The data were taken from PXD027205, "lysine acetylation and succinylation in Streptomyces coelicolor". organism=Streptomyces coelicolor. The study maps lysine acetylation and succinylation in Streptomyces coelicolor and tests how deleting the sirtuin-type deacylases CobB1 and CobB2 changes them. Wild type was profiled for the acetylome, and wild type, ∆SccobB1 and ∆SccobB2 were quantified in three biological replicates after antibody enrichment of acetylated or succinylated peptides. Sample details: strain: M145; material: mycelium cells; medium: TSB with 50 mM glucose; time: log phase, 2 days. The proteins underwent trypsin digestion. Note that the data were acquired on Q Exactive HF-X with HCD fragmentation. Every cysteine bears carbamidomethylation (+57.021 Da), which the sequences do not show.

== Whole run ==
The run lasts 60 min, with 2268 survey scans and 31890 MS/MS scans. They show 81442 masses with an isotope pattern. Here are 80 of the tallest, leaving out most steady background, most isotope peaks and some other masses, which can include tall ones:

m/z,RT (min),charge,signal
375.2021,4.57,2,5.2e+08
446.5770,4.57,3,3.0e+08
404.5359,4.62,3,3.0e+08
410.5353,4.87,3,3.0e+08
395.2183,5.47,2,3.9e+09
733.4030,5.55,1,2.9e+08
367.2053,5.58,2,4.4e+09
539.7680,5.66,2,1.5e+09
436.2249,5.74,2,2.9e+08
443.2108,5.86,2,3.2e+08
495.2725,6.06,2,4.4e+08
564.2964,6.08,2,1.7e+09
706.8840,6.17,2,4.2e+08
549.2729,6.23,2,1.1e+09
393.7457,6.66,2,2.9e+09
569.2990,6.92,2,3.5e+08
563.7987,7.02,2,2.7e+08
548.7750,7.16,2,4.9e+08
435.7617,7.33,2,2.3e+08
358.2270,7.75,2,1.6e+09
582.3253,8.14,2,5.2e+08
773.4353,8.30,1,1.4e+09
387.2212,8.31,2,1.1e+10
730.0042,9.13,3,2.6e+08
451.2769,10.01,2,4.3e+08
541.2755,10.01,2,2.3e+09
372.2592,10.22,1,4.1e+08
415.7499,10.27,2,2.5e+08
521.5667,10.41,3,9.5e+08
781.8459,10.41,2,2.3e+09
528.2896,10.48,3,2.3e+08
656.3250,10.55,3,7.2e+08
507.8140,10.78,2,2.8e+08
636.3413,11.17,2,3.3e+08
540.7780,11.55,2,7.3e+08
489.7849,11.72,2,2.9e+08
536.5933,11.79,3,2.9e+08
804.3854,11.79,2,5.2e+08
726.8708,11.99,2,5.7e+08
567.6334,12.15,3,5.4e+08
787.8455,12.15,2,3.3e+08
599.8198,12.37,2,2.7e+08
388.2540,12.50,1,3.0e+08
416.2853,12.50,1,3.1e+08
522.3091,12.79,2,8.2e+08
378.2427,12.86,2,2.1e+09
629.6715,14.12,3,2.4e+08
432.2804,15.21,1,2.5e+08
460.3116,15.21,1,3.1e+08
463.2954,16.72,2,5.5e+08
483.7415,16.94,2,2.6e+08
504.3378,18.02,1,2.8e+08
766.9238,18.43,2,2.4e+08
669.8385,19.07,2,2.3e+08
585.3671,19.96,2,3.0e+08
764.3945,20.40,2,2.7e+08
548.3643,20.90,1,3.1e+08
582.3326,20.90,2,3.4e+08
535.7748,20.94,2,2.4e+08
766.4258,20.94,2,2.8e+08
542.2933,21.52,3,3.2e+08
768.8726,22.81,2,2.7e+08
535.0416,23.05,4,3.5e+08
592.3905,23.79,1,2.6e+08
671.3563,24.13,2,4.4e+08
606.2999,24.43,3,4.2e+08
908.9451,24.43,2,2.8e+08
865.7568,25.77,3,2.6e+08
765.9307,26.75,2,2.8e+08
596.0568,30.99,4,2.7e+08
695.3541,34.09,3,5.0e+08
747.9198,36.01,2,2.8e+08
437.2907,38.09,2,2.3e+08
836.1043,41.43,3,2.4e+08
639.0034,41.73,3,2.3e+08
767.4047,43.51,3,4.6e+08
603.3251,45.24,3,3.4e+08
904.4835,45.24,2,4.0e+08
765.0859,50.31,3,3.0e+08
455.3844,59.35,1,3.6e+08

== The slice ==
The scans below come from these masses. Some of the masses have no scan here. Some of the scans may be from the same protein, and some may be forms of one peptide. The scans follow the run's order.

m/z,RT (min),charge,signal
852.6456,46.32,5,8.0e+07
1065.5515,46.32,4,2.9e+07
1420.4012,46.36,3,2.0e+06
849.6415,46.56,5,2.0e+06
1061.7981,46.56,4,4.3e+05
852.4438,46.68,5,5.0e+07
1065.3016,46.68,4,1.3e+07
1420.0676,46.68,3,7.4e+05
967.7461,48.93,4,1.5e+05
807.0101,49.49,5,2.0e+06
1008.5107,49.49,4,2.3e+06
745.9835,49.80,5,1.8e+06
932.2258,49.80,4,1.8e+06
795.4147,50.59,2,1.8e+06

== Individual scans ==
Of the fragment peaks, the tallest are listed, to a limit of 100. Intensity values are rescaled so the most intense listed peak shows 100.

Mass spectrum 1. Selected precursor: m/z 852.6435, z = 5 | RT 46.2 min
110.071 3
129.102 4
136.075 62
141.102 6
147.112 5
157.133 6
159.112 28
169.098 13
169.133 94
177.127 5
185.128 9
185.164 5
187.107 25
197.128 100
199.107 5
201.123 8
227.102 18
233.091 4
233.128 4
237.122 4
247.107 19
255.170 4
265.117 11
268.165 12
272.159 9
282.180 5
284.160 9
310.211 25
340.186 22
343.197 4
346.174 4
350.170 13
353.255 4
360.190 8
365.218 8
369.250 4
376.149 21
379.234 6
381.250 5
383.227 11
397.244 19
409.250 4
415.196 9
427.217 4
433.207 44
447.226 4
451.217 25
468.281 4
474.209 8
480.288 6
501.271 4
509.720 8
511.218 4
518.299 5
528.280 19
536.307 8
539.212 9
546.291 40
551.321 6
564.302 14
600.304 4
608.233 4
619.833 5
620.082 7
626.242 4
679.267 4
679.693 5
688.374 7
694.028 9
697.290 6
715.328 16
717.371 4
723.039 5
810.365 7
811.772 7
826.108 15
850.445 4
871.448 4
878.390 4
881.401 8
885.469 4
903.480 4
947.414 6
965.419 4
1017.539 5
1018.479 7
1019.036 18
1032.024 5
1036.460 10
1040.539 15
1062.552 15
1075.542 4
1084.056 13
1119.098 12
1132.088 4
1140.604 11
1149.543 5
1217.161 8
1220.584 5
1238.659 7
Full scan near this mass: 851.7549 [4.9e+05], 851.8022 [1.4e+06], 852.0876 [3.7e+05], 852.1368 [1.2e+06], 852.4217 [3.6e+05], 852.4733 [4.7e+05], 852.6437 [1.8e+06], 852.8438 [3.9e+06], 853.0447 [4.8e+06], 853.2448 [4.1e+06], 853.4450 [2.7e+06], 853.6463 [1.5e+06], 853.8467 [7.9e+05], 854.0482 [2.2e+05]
Rank 1: SVYTLPELPYDYSALAPVISPEIIELHHDK[Carbamyl]HHAAYVK (0.25)
Source protein: Superoxide dismutase [Fe-Zn] 1 (sodF1, O51917), if the peptide is right
Annotation: 136.075 -> Imm-Y, 433.207 -> b4-18, 546.291 -> b5-18, 159.112 -> a2, 310.211 -> int PVI, 187.107 -> b2, 451.217 -> b4, 340.186 -> int LPE, 376.149 -> int PYD, 397.244 -> int PVIS, 715.328 -> int PELPYD, 826.108 -> y21(3+), 1040.539 -> y17(2+), 564.302 -> b5, 350.170 -> b3, 169.098 -> b2-18, 1084.056 -> y18(2+), 268.165 -> int APV, 1140.604 -> y19(2+), 694.028 -> y17(3+), 272.159 -> int SAL, 539.212 -> int PYDY, 536.307 -> a5, 688.374 -> y6, 1238.659 -> y21(2+), 551.321 -> y5, 282.180 -> int LAP, 381.250 -> int LAPV, 147.112 -> y1, 1032.024 -> y17-17(2+), 723.039 -> y18(3+), 343.197 -> int SALA, 885.469 -> b8-18, 427.217 -> int ISPE, 1132.088 -> y19-17(2+), 1075.542 -> y18-17(2+), 600.304 -> int PELPY, 129.102 -> y1-18, 903.480 -> b8, 626.242 -> int PYDYS, 110.071 -> Imm-H

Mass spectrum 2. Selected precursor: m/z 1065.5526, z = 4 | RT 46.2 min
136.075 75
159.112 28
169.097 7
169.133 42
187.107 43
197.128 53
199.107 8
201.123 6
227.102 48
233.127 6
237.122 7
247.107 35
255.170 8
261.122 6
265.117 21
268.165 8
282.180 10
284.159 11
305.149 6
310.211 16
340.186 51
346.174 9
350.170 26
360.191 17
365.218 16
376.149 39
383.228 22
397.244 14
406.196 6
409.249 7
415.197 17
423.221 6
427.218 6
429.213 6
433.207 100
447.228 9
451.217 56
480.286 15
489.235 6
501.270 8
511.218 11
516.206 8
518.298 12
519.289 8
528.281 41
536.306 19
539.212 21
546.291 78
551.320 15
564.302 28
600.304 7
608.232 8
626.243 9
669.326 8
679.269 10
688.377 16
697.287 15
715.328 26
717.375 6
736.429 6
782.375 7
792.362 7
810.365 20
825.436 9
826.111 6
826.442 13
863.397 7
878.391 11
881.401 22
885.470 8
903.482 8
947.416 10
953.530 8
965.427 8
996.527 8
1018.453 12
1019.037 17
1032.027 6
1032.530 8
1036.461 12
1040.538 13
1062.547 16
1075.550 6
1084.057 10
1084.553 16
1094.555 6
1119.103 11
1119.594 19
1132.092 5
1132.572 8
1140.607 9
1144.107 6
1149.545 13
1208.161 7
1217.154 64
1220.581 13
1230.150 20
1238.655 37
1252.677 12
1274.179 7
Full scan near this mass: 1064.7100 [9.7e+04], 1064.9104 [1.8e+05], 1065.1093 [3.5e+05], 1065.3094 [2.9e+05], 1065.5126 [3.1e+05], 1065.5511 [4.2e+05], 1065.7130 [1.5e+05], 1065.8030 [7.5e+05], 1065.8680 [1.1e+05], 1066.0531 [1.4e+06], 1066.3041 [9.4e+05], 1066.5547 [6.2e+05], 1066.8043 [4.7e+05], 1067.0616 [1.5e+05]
Rank 1: unassigned

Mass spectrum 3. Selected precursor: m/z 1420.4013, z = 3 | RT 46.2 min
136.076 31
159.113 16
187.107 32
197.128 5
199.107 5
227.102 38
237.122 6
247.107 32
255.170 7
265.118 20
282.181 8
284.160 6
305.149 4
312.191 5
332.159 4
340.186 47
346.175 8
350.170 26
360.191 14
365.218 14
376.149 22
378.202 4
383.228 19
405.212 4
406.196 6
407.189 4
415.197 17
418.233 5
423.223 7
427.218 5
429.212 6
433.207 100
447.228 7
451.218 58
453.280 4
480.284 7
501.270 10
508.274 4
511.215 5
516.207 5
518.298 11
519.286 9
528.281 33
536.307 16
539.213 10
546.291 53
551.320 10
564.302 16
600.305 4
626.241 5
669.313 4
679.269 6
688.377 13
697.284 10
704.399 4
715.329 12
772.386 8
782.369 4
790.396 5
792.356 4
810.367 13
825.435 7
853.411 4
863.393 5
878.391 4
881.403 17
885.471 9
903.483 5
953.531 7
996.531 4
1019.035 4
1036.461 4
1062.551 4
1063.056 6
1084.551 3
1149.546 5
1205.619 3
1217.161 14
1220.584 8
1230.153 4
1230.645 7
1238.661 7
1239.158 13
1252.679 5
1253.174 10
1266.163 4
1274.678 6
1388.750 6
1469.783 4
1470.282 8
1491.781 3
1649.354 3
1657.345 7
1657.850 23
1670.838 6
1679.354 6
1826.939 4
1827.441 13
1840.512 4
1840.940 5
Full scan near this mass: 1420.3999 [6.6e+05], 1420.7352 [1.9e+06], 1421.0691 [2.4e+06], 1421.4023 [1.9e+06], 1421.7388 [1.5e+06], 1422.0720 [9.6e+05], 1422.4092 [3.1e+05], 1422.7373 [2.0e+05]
Rank 1: not identified

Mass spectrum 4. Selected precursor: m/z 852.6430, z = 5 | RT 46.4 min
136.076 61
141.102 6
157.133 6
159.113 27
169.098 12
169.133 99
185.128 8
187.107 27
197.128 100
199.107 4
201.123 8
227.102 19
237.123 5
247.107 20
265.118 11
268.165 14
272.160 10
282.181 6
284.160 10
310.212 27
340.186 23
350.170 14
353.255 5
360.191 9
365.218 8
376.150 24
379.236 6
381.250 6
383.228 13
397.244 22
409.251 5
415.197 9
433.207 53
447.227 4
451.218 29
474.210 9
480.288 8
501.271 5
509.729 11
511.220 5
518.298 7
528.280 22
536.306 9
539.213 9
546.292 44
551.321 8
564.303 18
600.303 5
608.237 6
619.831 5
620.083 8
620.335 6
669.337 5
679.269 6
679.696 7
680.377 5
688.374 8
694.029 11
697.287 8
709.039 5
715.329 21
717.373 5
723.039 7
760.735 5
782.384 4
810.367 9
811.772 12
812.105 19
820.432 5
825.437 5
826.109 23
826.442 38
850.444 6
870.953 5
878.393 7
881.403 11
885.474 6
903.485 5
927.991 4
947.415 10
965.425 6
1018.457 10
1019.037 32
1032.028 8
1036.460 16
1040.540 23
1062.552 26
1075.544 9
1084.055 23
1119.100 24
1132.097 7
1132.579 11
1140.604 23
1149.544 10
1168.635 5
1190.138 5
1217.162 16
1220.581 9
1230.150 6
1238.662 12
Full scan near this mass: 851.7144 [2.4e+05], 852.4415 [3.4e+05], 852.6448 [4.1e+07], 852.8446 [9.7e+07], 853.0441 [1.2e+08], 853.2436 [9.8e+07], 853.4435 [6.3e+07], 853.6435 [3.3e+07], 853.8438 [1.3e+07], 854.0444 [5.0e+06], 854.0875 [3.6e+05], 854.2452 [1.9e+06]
Rank 1: SVYTLPELPYDYSALAPVISPEIIELHHDK[Carbamyl]HHAAYVK (0.35)
Source protein: Superoxide dismutase [Fe-Zn] 1 (sodF1, O51917), if the peptide is right
Annotation: 136.076 -> Imm-Y, 433.207 -> b4-18, 546.292 -> b5-18, 826.442 -> y21(3+) isotope, 451.218 -> b4, 187.107 -> b2, 159.113 -> a2, 310.212 -> int PVI, 376.150 -> int PYD, 1084.055 -> y18(2+), 1040.540 -> y17(2+), 1140.604 -> y19(2+), 340.186 -> int LPE, 826.109 -> y21(3+), 397.244 -> int PVIS, 715.329 -> int PELPYD, 564.303 -> b5, 350.170 -> b3, 268.165 -> int APV, 1238.662 -> y21(2+), 169.098 -> b2-18, 694.029 -> y17(3+), 272.160 -> int SAL, 539.213 -> int PYDY, 1075.544 -> y18-17(2+), 536.306 -> a5, 1032.028 -> y17-17(2+), 688.374 -> y6, 697.287 -> int PYDYSA, 551.321 -> y5, 480.288 -> y4, 723.039 -> y18(3+), 1132.097 -> y19-17(2+), 885.474 -> b8-18, 381.250 -> int LAPV, 282.181 -> int LAP, 1230.150 -> y21-17(2+), 760.735 -> y19(3+), 1190.138 -> y20(2+), 903.485 -> b8, 825.437 -> y7, 600.303 -> int PELPY, 409.251 -> y3, 870.953 -> y14(2+)

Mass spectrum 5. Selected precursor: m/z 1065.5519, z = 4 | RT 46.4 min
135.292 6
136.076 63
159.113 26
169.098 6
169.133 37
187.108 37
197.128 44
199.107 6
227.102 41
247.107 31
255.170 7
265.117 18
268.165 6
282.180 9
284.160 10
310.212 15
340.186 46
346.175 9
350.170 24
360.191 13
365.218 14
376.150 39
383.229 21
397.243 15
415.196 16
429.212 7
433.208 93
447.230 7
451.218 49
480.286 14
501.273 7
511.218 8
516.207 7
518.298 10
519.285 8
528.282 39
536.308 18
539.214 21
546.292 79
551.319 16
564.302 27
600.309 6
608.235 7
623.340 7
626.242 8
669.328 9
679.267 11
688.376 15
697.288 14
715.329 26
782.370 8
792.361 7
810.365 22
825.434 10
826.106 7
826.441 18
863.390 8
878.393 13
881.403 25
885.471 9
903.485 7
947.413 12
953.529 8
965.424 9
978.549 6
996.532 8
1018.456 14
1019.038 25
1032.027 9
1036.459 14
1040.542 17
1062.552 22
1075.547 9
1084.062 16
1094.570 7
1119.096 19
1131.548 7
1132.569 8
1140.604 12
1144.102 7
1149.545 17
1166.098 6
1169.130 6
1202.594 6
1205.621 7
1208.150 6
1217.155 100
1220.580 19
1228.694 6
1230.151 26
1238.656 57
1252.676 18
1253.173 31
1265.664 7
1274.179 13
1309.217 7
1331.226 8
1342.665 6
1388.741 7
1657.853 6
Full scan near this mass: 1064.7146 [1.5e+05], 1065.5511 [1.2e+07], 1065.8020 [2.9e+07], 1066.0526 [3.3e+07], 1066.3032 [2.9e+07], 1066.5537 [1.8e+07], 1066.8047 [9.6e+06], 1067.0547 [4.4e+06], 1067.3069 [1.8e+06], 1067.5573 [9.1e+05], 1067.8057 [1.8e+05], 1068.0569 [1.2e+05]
Rank 1: none found

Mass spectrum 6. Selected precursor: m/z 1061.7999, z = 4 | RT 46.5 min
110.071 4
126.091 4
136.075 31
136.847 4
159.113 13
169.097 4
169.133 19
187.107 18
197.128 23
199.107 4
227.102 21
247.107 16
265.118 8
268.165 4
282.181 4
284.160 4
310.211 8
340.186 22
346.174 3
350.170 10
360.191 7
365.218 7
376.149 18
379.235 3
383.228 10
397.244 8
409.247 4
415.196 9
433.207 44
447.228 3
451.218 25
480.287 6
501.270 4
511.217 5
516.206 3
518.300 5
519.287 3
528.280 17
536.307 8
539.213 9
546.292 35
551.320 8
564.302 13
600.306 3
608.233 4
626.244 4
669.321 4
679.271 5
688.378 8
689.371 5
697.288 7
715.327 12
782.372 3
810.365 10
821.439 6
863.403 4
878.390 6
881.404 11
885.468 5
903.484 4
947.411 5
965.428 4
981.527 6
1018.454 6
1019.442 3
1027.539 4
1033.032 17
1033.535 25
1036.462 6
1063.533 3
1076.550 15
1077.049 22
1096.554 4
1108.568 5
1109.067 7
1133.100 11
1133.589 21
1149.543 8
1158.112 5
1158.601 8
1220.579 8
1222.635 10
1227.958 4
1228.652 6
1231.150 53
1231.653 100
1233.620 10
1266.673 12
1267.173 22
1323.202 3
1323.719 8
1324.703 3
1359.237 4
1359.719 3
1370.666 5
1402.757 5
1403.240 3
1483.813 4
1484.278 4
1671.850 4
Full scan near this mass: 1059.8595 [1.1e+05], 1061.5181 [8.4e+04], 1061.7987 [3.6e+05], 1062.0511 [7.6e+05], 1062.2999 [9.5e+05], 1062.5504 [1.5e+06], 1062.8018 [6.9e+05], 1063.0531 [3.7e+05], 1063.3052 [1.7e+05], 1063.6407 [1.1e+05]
Rank 1: SVYTLPELPYDYSALAPVISPEIIELHHDK[Formyl]HHAAYVK (0.90)
Source protein: Superoxide dismutase [Fe-Zn] 1 (sodF1, O51917)
Annotation: 1231.653 -> y21(2+) isotope, 1231.150 -> y21(2+), 433.207 -> b4-18, 546.292 -> b5-18, 136.075 -> Imm-Y, 451.218 -> b4, 1033.535 -> y17(2+) isotope, 1267.173 -> y22(2+) isotope, 340.186 -> int LPE, 1077.049 -> y18(2+) isotope, 187.107 -> b2, 376.149 -> int PYD, 1033.032 -> y17(2+), 1076.550 -> y18(2+), 159.113 -> a2, 564.302 -> b5, 715.327 -> int PELPYD, 1266.673 -> y22(2+), 1133.100 -> y19(2+), 350.170 -> b3, 1233.620 -> y10, 1222.635 -> y21-17(2+), 539.213 -> int PYDY, 688.378 -> y6, 310.211 -> int PVI, 536.307 -> a5, 397.244 -> int PVIS, 551.320 -> y5, 480.287 -> y4, 981.527 -> y8, 1370.666 -> y11, 885.468 -> b8-18, 626.244 -> int PYDYS, 903.484 -> b8, 268.165 -> int APV, 1096.554 -> y9, 282.181 -> int LAP, 110.071 -> Imm-H, 169.097 -> b2-18, 409.247 -> y3, 600.306 -> int PELPY, 1323.202 -> y23(2+)

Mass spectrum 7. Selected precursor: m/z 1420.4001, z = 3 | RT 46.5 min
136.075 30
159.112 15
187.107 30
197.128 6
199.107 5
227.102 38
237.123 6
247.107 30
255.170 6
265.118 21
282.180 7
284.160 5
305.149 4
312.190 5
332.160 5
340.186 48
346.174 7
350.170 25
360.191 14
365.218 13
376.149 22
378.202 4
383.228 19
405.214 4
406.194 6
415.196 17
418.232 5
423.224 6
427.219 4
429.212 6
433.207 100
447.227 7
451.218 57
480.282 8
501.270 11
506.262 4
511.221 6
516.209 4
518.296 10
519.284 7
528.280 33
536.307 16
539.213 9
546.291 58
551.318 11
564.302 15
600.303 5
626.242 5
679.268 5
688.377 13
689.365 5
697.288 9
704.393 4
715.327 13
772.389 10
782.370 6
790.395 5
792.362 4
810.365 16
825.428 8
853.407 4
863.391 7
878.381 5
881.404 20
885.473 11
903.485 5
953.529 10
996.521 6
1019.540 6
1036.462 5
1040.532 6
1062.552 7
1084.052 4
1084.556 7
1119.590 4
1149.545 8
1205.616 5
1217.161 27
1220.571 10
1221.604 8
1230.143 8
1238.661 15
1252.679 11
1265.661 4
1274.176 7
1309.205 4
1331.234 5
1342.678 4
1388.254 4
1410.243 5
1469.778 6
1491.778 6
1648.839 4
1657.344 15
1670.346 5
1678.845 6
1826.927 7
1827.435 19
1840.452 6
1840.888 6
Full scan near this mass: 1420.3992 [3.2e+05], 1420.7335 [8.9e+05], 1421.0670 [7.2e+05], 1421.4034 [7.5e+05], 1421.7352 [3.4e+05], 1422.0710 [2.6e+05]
Rank 1: no confident match

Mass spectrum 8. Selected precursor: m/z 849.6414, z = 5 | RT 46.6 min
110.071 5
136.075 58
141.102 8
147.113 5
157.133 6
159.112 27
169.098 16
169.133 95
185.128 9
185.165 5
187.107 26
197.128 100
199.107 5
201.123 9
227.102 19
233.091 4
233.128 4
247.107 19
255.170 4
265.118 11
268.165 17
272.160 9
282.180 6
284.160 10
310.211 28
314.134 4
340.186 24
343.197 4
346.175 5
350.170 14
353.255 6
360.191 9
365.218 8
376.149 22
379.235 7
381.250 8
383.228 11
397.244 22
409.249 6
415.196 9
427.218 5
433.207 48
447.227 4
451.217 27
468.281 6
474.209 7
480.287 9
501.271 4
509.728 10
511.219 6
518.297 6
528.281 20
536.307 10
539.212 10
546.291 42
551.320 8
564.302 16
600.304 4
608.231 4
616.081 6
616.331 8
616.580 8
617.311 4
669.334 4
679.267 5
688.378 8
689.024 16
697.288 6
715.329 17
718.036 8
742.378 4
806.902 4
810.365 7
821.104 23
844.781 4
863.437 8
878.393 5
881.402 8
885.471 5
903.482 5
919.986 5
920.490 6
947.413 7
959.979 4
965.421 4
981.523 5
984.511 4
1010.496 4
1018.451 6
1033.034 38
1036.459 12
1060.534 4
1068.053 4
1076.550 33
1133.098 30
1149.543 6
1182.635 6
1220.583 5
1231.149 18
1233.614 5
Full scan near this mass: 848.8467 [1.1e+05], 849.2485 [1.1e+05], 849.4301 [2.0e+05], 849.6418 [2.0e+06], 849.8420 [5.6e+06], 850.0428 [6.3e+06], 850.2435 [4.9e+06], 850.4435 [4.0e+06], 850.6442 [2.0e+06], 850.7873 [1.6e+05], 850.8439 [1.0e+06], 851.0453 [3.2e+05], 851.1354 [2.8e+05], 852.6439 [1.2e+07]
Same neutral mass as scan 6, at another charge and at about the same time. Recurring here: scan 6's y5, y6, y8, y10, y17(2+), y18(2+), y19(2+) and y21(2+).
Rank 1: SVYTLPELPYDYSALAPVISPEIIELHHDK[Formyl]HHAAYVK (0.85)
Source protein: Superoxide dismutase [Fe-Zn] 1 (sodF1, O51917)
Annotation: 197.128 -> int PV, 169.133 -> int PV-28, 136.075 -> Imm-Y, 433.207 -> b4-18, 546.291 -> b5-18, 1033.034 -> y17(2+), 1076.550 -> y18(2+), 1133.098 -> y19(2+), 310.211 -> int PVI, 159.112 -> a2, 451.217 -> b4, 187.107 -> b2, 340.186 -> int LPE, 821.104 -> y21(3+), 397.244 -> int PVIS, 376.149 -> int PYD, 247.107 -> int YT-18, 227.102 -> int PE, 1231.149 -> y21(2+), 268.165 -> int APV, 715.329 -> int PELPYD, 169.098 -> b2-18, 689.024 -> y17(3+), 564.302 -> b5, 350.170 -> b3, 265.118 -> int YT, 536.307 -> a5, 539.212 -> int PYDY, 185.128 -> int AL, 272.160 -> int SAL, 201.123 -> int IS, 480.287 -> y4, 863.437 -> y14(2+), 718.036 -> y18(3+), 381.250 -> int LAPV, 551.320 -> y5, 688.378 -> y6, 920.490 -> y15(2+) isotope, 409.249 -> y3, 1182.635 -> y20(2+), 282.180 -> int LAP, 157.133 -> int AL-28, 147.113 -> y1, 110.071 -> Imm-H, 919.986 -> y15(2+), 1233.614 -> y10, 903.482 -> b8, 885.471 -> b8-18, 427.218 -> int ISPE, 981.523 -> y8, 199.107 -> int PE-28, 617.311 -> y10(2+), 343.197 -> int SALA, 314.134 -> int SPE, 600.304 -> int PELPY, 742.378 -> y12(2+), 844.781 -> y22(3+), 984.511 -> y16(2+), 806.902 -> y13(2+)

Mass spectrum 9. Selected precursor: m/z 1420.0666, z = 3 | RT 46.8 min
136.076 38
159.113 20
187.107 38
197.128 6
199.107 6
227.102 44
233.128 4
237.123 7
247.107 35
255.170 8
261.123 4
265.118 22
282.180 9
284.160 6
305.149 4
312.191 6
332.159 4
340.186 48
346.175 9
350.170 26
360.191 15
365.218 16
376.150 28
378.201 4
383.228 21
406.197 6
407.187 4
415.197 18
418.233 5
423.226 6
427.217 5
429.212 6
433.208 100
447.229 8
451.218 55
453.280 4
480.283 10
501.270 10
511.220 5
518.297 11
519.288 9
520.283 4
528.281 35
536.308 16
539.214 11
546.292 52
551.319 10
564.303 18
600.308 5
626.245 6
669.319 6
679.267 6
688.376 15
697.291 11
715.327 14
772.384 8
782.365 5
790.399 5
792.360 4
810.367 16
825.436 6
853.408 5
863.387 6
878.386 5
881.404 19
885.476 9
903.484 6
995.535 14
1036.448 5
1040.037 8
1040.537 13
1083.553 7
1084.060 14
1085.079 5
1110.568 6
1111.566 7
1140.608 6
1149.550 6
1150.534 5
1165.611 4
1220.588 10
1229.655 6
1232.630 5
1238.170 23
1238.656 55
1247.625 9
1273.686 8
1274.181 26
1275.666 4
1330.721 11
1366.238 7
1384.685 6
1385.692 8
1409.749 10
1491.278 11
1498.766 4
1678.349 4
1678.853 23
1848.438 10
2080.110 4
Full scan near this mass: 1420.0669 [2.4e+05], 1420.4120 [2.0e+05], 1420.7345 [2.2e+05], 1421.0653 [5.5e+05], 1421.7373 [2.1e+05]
Compared with scan 8, the neutral mass is about 14.01 Da heavier. The peaks in common include that scan's b2, b3, b4, b5, b8, y4, y5 and y6. Shifted by that mass, divided by the ion's charge: that scan's y8 to 995.535, y10 to 1247.625, y17(2+) to 1040.037, y18(2+) to 1083.553, y21(2+) to 1238.170.
Rank 1: SVYTLPELPYDYSALAPVISPEIIELHHDK[Acetyl]HHAAYVK (0.99)
Source protein: Superoxide dismutase [Fe-Zn] 1 (sodF1, O51917)
Annotation: 433.208 -> b4-18, 451.218 -> b4, 546.292 -> b5-18, 340.186 -> int LPE, 187.107 -> b2, 136.076 -> Imm-Y, 376.150 -> int PYD, 350.170 -> b3, 1238.170 -> y21(2+), 159.113 -> a2, 564.303 -> b5, 536.308 -> a5, 360.191 -> int YTL-18, 688.376 -> y6, 995.535 -> y8, 1084.060 -> y18(2+) isotope, 715.327 -> int PELPYD, 1040.537 -> y17(2+) isotope, 539.214 -> int PYDY, 551.319 -> y5, 480.283 -> y4, 885.476 -> b8-18, 282.180 -> int LAP, 1247.625 -> y10, 1273.686 -> y22(2+), 1040.037 -> y17(2+), 772.384 -> b7-18, 1385.692 -> y11 isotope, 1111.566 -> y9 isotope, 1083.553 -> y18(2+), 1384.685 -> y11, 903.484 -> b8, 423.226 -> a4, 1229.655 -> y21-17(2+), 312.191 -> int TLP, 626.245 -> int PYDYS, 825.436 -> y7, 1110.568 -> y9, 427.217 -> int ISPE, 790.399 -> b7, 332.159 -> b3-18, 1678.349 -> y29(2+), 378.201 -> int YTL

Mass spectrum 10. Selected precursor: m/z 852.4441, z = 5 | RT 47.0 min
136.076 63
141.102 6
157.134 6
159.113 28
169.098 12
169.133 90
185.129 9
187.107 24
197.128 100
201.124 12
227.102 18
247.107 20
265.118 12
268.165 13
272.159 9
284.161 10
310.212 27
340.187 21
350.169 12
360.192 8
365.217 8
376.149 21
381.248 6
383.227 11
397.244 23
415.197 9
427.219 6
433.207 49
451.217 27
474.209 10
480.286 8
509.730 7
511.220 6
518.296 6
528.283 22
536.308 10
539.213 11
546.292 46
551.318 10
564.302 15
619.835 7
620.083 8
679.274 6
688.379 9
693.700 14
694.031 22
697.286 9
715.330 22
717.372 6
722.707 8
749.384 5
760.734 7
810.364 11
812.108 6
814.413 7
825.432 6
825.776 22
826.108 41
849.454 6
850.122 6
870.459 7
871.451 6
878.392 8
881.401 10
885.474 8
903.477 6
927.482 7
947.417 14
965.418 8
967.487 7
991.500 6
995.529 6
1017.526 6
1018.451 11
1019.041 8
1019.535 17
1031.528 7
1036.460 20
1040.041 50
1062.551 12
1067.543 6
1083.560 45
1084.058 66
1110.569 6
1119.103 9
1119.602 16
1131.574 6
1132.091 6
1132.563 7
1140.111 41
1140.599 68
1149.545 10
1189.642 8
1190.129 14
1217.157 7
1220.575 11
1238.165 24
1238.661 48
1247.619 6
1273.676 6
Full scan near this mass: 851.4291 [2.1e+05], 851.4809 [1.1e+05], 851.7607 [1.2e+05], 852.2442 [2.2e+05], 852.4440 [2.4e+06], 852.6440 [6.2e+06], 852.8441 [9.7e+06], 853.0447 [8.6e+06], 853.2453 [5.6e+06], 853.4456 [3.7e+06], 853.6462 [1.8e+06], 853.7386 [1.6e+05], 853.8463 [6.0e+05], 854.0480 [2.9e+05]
The same neutral mass as scan 9, at another charge and at about the same time. The peaks in common include that scan's y7, y8, y9, y10, y17(2+), y18(2+), y21(2+) and y22(2+).
Rank 1: SVYTLPELPYDYSALAPVISPEIIELHHDK[Acetyl]HHAAYVK (0.99)
Source protein: Superoxide dismutase [Fe-Zn] 1 (sodF1, O51917)
Annotation: 1084.058 -> y18(2+) isotope, 136.076 -> Imm-Y, 1040.041 -> y17(2+), 433.207 -> b4-18, 1238.661 -> y21(2+) isotope, 546.292 -> b5-18, 1083.560 -> y18(2+), 1140.111 -> y19(2+), 826.108 -> y21(3+) isotope, 159.113 -> a2, 451.217 -> b4, 310.212 -> int PVI, 187.107 -> b2, 1238.165 -> y21(2+), 397.244 -> int PVIS, 694.031 -> y17(3+) isotope, 825.776 -> y21(3+), 715.330 -> int PELPYD, 340.187 -> int LPE, 376.149 -> int PYD, 564.302 -> b5, 693.700 -> y17(3+), 268.165 -> int APV, 169.098 -> b2-18, 350.169 -> b3, 539.213 -> int PYDY, 536.308 -> a5, 551.318 -> y5, 688.379 -> y6, 272.159 -> int SAL, 697.286 -> int PYDYSA, 722.707 -> y18(3+), 1189.642 -> y20(2+), 480.286 -> y4, 885.474 -> b8-18, 870.459 -> y14(2+), 1031.528 -> y17-17(2+), 381.248 -> int LAPV, 1131.574 -> y19-17(2+), 903.477 -> b8, 427.219 -> int ISPE, 1110.569 -> y9, 995.529 -> y8, 825.432 -> y7, 991.500 -> y16(2+), 1247.619 -> y10, 1273.676 -> y22(2+), 849.454 -> y22(3+), 749.384 -> y12(2+)

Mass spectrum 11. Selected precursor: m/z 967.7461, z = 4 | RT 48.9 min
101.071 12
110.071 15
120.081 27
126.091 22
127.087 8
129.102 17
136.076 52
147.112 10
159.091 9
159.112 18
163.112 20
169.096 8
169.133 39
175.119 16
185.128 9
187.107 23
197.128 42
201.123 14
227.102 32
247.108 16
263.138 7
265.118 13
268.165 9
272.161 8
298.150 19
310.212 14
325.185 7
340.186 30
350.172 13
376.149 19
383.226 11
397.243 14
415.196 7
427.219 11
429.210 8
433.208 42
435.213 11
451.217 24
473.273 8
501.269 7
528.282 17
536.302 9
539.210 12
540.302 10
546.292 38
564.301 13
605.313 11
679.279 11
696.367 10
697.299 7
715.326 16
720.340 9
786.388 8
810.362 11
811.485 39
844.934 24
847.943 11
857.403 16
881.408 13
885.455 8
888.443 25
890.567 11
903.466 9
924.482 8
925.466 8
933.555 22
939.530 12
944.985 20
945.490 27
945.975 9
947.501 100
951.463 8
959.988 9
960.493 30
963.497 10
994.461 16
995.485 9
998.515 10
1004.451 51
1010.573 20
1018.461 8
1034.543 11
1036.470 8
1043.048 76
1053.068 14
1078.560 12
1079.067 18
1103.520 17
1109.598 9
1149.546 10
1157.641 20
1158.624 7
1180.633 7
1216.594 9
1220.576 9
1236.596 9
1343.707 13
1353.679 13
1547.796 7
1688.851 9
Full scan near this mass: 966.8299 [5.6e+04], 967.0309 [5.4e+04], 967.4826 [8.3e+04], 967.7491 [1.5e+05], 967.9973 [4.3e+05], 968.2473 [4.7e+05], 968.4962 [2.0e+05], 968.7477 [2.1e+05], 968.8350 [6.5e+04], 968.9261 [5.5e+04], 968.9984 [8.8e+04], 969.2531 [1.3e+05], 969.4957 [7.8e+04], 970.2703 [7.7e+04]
Compared with scan 9, this peptide measures about 390.22 Da lighter. Recurring here: scan 9's b2, b3, b4, b5 and b8. Shifted by that mass: scan 9's y6 to 298.150 (y3 here), y7 to 435.213 (y4 here), y8 to 605.313 (y5 here), y9 to 720.340 (y6 here), y10 to 857.403 (y7 here).
Rank 1: SVYTLPELPYDYSALAPVISPEIIELHHDK[Acetyl]HHAA (0.99)
Source protein: Superoxide dismutase [Fe-Zn] 1 (sodF1, O51917)
Annotation: 1043.048 -> y18(2+), 136.076 -> Imm-Y, 433.208 -> b4-18, 546.292 -> b5-18, 340.186 -> int LPE, 945.490 -> y16(2+) isotope, 888.443 -> y15(2+), 844.934 -> y14(2+), 451.217 -> b4, 187.107 -> b2, 126.091 -> Imm-K(ac)-17, 944.985 -> y16(2+), 376.149 -> int PYD, 298.150 -> y3, 159.112 -> a2, 1079.067 -> y19(2+) isotope, 994.461 -> y8, 857.403 -> y7, 715.326 -> int PELPYD, 110.071 -> Imm-H, 397.243 -> int PVIS, 310.212 -> int PVI, 350.172 -> b3, 564.301 -> b5, 1078.560 -> y19(2+), 539.210 -> int PYDY, 1034.543 -> y18-17(2+), 605.313 -> y5, 427.219 -> int ISPE, 435.213 -> y4, 963.497 -> precursor-17(4+), 268.165 -> int APV, 720.340 -> y6, 1688.851 -> y14, 903.466 -> b8, 1236.596 -> y10, 169.096 -> b2-18, 272.161 -> int SAL, 885.455 -> b8-18, 429.210 -> y7(2+)

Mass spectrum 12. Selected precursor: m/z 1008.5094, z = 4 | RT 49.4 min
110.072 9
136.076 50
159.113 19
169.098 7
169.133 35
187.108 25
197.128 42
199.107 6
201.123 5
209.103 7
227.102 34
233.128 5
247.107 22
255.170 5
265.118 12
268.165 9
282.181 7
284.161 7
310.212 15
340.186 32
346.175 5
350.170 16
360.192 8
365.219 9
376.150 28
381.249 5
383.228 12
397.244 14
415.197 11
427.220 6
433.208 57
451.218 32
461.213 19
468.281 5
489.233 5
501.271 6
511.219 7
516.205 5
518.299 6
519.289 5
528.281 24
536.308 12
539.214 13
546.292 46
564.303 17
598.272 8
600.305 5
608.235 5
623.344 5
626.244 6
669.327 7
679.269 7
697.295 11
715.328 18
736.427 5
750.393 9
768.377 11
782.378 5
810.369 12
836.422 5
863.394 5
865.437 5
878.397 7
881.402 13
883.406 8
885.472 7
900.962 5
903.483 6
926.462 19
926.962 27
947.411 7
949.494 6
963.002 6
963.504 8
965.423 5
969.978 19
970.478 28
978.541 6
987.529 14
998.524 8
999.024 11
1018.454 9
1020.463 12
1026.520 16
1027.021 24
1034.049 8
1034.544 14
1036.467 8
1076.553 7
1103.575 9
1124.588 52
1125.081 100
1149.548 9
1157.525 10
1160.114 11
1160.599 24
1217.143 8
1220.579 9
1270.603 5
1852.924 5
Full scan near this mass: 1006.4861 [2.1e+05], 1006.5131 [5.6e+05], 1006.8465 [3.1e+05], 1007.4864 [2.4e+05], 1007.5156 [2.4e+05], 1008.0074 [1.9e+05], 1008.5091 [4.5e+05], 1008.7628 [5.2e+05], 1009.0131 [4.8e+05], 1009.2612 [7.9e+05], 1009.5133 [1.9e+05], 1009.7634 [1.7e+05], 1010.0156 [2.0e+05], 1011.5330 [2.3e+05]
Compared with scan 11, the neutral mass is about 163.05 Da heavier. Shared peaks include that scan's b2, b3, b4, b5 and b8. Moved by the same mass: scan 11's y3 to 461.213 (y4 here), y4 to 598.272 (y5 here), y5 to 768.377 (y6 here), y6 to 883.406 (y7 here), y7 to 1020.463 (y8 here).
Rank 1: SVYTLPELPYDYSALAPVISPEIIELHHDK[Acetyl]HHAAY (0.99)
Source protein: Superoxide dismutase [Fe-Zn] 1 (sodF1, O51917)
Annotation: 1125.081 -> y19(2+) isotope, 433.208 -> b4-18, 1124.588 -> y19(2+), 136.076 -> Imm-Y, 546.292 -> b5-18, 340.186 -> int LPE, 451.218 -> b4, 970.478 -> y16(2+) isotope, 376.150 -> int PYD, 926.962 -> y15(2+) isotope, 187.108 -> b2, 1027.021 -> y17(2+) isotope, 159.113 -> a2, 926.462 -> y15(2+), 969.978 -> y16(2+), 461.213 -> y4, 715.328 -> int PELPYD, 564.303 -> b5, 1026.520 -> y17(2+), 350.170 -> b3, 310.212 -> int PVI, 397.244 -> int PVIS, 539.214 -> int PYDY, 1020.463 -> y8, 536.308 -> a5, 768.377 -> y6, 1157.525 -> y9, 268.165 -> int APV, 110.072 -> Imm-H, 883.406 -> y7, 598.272 -> y5, 282.181 -> int LAP, 885.472 -> b8-18, 169.098 -> b2-18, 427.220 -> int ISPE, 903.483 -> b8, 626.244 -> int PYDYS, 381.249 -> int LAPV, 600.305 -> int PELPY, 489.233 -> int LPYD, 1270.603 -> y10, 623.344 -> int PVISPE

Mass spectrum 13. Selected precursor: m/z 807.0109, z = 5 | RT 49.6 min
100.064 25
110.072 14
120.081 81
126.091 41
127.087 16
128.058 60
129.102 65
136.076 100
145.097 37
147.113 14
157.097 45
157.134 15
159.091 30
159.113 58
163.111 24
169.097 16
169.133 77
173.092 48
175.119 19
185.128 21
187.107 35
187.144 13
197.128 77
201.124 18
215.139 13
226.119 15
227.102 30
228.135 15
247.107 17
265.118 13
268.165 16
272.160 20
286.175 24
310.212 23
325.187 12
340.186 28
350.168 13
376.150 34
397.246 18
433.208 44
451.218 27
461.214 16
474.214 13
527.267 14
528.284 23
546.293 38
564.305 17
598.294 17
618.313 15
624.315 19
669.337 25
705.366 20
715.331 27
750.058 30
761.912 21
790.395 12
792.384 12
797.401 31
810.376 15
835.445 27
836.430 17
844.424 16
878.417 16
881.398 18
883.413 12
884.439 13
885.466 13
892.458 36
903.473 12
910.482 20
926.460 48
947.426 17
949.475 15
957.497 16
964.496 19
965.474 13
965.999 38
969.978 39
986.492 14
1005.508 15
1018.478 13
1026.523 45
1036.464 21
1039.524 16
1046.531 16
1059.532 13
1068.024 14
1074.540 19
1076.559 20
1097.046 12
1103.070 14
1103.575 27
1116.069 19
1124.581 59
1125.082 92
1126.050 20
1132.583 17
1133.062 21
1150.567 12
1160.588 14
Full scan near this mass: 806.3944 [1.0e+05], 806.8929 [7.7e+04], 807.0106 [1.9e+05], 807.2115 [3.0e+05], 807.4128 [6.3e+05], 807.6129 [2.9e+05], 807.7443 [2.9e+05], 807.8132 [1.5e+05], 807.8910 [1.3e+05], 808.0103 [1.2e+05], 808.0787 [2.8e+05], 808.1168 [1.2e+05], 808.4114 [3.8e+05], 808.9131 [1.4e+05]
The same neutral mass as scan 12, at another charge and at about the same time. Recurring here: scan 12's b5, b8, y4, y7, y15(2+), y16(2+), y17(2+) and y19(2+).
Rank 1: SVYTLPELPYDYSALAPVISPEIIELHHDK[Acetyl]HHAAY (0.90)
Source protein: Superoxide dismutase [Fe-Zn] 1 (sodF1, O51917)
Annotation: 136.076 -> Imm-Y, 1125.082 -> y19(2+) isotope, 1124.581 -> y19(2+), 159.113 -> a2, 926.460 -> y15(2+), 1026.523 -> y17(2+), 433.208 -> b4-18, 126.091 -> Imm-K(ac)-17, 969.978 -> y16(2+), 546.293 -> b5-18, 187.107 -> b2, 376.150 -> int PYD, 750.058 -> y19(3+), 340.186 -> int LPE, 715.331 -> int PELPYD, 451.218 -> b4, 310.212 -> int PVI, 272.160 -> int SAL, 1116.069 -> y19-17(2+), 397.246 -> int PVIS, 564.305 -> b5, 461.214 -> y4, 169.097 -> b2-18, 268.165 -> int APV, 110.072 -> Imm-H, 885.466 -> b8-18, 350.168 -> b3, 883.413 -> y7, 903.473 -> b8, 790.395 -> b7

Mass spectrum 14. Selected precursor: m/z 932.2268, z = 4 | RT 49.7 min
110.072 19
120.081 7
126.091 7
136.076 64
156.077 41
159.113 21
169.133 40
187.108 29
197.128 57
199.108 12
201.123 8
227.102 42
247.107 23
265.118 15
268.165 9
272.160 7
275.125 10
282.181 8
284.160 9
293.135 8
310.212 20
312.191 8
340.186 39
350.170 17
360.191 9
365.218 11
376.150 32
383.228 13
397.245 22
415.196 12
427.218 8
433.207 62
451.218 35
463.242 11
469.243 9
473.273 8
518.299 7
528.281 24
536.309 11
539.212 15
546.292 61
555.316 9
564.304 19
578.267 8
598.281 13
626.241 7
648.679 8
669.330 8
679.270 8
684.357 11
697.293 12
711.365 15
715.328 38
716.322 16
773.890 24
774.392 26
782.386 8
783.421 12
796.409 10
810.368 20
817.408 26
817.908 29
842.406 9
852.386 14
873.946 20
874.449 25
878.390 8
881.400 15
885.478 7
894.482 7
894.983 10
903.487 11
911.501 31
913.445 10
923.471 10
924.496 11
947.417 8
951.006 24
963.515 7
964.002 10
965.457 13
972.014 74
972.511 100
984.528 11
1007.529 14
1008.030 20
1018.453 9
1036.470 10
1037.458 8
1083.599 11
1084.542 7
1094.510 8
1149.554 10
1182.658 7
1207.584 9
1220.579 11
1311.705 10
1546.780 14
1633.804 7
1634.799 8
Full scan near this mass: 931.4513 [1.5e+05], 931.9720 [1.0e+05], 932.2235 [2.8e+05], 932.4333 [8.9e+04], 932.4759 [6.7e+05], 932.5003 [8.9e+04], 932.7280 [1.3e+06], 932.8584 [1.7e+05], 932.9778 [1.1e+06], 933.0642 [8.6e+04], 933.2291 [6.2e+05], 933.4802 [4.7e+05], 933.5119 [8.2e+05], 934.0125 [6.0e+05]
Relative to scan 11, this peptide measures about 142.08 Da lighter. The peaks in common include scan 11's b2, b3, b4 and b5. Moved by the same mass: that scan's y3 to 156.077 (y1 here), y4 to 293.135 (y2 here), y5 to 463.242 (y3 here), y6 to 578.267 (y4 here), y7 to 715.328 (y5 here).
Rank 1: SVYTLPELPYDYSALAPVISPEIIELHHDK[Acetyl]HH (0.99)
Source protein: Superoxide dismutase [Fe-Zn] 1 (sodF1, O51917)
Annotation: 972.511 -> y16(2+) isotope, 972.014 -> y16(2+), 136.076 -> Imm-Y, 433.207 -> b4-18, 546.292 -> b5-18, 156.077 -> y1, 340.186 -> int LPE, 715.328 -> y5, 451.218 -> b4, 376.150 -> int PYD, 187.108 -> b2, 817.908 -> y13(2+) isotope, 817.408 -> y13(2+), 774.392 -> y12(2+) isotope, 874.449 -> y14(2+) isotope, 773.890 -> y12(2+), 397.245 -> int PVIS, 159.113 -> a2, 310.212 -> int PVI, 1008.030 -> y17(2+) isotope, 873.946 -> y14(2+), 564.304 -> b5, 110.072 -> Imm-H, 350.170 -> b3, 539.212 -> int PYDY, 1007.529 -> y17(2+), 1546.780 -> y12, 852.386 -> y6, 536.309 -> a5, 463.242 -> y3, 903.487 -> b8, 275.125 -> y2-18, 268.165 -> int APV, 1207.584 -> y9, 1094.510 -> y8, 293.135 -> y2, 427.218 -> int ISPE, 312.191 -> int TLP, 578.267 -> y4, 282.181 -> int LAP, 1634.799 -> y13 isotope, 626.241 -> int PYDYS, 272.160 -> int SAL, 126.091 -> Imm-K(ac)-17, 1633.804 -> y13, 885.478 -> b8-18

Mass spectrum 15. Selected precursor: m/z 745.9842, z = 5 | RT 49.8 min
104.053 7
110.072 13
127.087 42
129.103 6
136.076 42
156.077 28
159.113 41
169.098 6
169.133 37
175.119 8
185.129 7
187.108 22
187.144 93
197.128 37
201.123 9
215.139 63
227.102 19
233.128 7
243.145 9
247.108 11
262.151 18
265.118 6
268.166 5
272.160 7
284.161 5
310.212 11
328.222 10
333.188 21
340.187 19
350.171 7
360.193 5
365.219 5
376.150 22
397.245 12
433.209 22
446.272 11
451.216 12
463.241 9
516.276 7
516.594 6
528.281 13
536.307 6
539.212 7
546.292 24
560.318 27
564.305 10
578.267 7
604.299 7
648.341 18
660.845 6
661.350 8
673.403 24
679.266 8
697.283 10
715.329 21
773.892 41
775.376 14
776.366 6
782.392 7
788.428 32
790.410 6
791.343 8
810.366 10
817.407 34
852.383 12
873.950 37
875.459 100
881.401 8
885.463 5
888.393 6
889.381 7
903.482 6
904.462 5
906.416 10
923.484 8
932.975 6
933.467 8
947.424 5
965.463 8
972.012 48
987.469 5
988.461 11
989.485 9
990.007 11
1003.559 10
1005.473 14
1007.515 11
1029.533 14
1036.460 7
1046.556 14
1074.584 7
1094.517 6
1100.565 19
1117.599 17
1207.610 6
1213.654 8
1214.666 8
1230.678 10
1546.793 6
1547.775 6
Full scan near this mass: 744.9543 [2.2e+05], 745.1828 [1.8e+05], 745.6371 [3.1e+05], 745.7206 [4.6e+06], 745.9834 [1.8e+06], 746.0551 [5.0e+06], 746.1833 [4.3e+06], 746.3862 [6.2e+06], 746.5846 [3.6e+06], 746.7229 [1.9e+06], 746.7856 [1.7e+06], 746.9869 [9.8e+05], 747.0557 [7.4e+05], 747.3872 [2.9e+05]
The same neutral mass as scan 14, at another charge and at about the same time. The peaks in common include that scan's y8, y9, y12, y12(2+), y13(2+), y14(2+), y16(2+) and y17(2+).
Rank 1: SVYTLPELPYDYSALAPVISPEIIELHHDK[Acetyl]HH (0.99)
Source protein: Superoxide dismutase [Fe-Zn] 1 (sodF1, O51917)
Annotation: 972.012 -> y16(2+), 136.076 -> Imm-Y, 773.892 -> y12(2+), 159.113 -> a2, 873.950 -> y14(2+), 817.407 -> y13(2+), 156.077 -> y1, 546.292 -> b5-18, 376.150 -> int PYD, 433.209 -> b4-18, 187.108 -> b2, 715.329 -> y5, 340.187 -> int LPE, 648.341 -> y16(3+), 110.072 -> Imm-H, 451.216 -> b4, 852.383 -> y6, 397.245 -> int PVIS, 1007.515 -> y17(2+), 310.212 -> int PVI, 564.305 -> b5, 697.283 -> int PYDYSA, 463.241 -> y3, 965.463 -> y7, 661.350 -> b6, 923.484 -> y15(2+), 578.267 -> y4, 604.299 -> y9(2+), 539.212 -> int PYDY, 350.171 -> b3, 272.160 -> int SAL, 1207.610 -> y9, 903.482 -> b8, 536.307 -> a5, 1546.793 -> y12, 169.098 -> b2-18, 1094.517 -> y8, 660.845 -> y10(2+), 885.463 -> b8-18, 268.166 -> int APV

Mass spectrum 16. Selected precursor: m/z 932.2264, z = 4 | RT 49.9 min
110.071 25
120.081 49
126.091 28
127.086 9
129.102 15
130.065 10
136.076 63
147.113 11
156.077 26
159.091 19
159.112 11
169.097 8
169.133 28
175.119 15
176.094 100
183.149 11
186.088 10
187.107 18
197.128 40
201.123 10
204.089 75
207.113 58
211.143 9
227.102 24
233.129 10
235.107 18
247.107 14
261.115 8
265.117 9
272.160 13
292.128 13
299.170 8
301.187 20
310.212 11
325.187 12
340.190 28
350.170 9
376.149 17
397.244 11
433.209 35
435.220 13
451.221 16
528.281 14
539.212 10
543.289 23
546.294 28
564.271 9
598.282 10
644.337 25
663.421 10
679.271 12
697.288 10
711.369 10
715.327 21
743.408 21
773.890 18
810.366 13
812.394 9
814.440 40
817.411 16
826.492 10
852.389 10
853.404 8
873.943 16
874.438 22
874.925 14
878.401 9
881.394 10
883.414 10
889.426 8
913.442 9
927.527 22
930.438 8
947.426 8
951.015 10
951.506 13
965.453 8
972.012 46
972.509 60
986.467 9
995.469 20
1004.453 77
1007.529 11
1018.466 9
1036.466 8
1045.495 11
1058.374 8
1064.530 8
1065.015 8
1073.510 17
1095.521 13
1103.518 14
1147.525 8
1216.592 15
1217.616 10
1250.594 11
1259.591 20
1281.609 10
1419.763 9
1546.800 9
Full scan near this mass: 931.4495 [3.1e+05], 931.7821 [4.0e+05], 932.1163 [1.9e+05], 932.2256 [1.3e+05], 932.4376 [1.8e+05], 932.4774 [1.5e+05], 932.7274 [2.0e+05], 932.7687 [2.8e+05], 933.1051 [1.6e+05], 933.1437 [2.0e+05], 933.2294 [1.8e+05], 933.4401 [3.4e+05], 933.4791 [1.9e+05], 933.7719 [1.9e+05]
Same precursor as scan 14 and at about the same time. The peaks in common include scan 14's y5, y6, y12, y12(2+), y13(2+), y14(2+), y16(2+) and y17(2+).
Rank 1: SVYTLPELPYDYSALAPVISPEIIELHHDK[Acetyl]HH (0.90)
Source protein: Superoxide dismutase [Fe-Zn] 1 (sodF1, O51917)
Annotation: 136.076 -> Imm-Y, 972.509 -> y16(2+) isotope, 972.012 -> y16(2+), 433.209 -> b4-18, 126.091 -> Imm-K(ac)-17, 340.190 -> int LPE, 546.294 -> b5-18, 156.077 -> y1, 110.071 -> Imm-H, 874.438 -> y14(2+) isotope, 715.327 -> y5, 187.107 -> b2, 773.890 -> y12(2+), 376.149 -> int PYD, 451.221 -> b4, 817.411 -> y13(2+), 873.943 -> y14(2+), 435.220 -> int YSAL, 272.160 -> int SAL, 1007.529 -> y17(2+), 310.212 -> int PVI, 159.112 -> a2, 397.244 -> int PVIS, 852.389 -> y6, 539.212 -> int PYDY, 1546.800 -> y12, 350.170 -> b3, 965.453 -> y7, 169.097 -> b2-18

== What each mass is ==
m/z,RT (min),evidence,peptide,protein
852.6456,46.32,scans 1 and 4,SVYTLPELPYDYSALAPVISPEIIELHHDK[Carbamyl]HHAAYVK (only a guess),"sodF1, if the peptide is right"
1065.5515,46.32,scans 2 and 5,unknown,-
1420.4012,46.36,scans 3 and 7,unknown,-
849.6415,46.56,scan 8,SVYTLPELPYDYSALAPVISPEIIELHHDK[Formyl]HHAAYVK,sodF1
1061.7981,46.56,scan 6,SVYTLPELPYDYSALAPVISPEIIELHHDK[Formyl]HHAAYVK,sodF1
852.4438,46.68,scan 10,SVYTLPELPYDYSALAPVISPEIIELHHDK[Acetyl]HHAAYVK,sodF1
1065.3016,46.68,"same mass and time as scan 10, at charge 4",SVYTLPELPYDYSALAPVISPEIIELHHDK[Acetyl]HHAAYVK,sodF1
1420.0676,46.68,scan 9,SVYTLPELPYDYSALAPVISPEIIELHHDK[Acetyl]HHAAYVK,sodF1
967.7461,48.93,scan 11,SVYTLPELPYDYSALAPVISPEIIELHHDK[Acetyl]HHAA,sodF1
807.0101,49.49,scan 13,SVYTLPELPYDYSALAPVISPEIIELHHDK[Acetyl]HHAAY,sodF1
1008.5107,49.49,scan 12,SVYTLPELPYDYSALAPVISPEIIELHHDK[Acetyl]HHAAY,sodF1
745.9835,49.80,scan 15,SVYTLPELPYDYSALAPVISPEIIELHHDK[Acetyl]HH,sodF1
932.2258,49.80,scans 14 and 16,SVYTLPELPYDYSALAPVISPEIIELHHDK[Acetyl]HH,sodF1
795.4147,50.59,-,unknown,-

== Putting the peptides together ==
- Scans 6, 8, 9, 10, 11, 12, 13, 14, 15 and 16: 4 peptides of Superoxide dismutase [Fe-Zn] 1 (sodF1, O51917). These scans cover residues 2-38 of its 213 residues. Scans 1 and 4 may belong here too.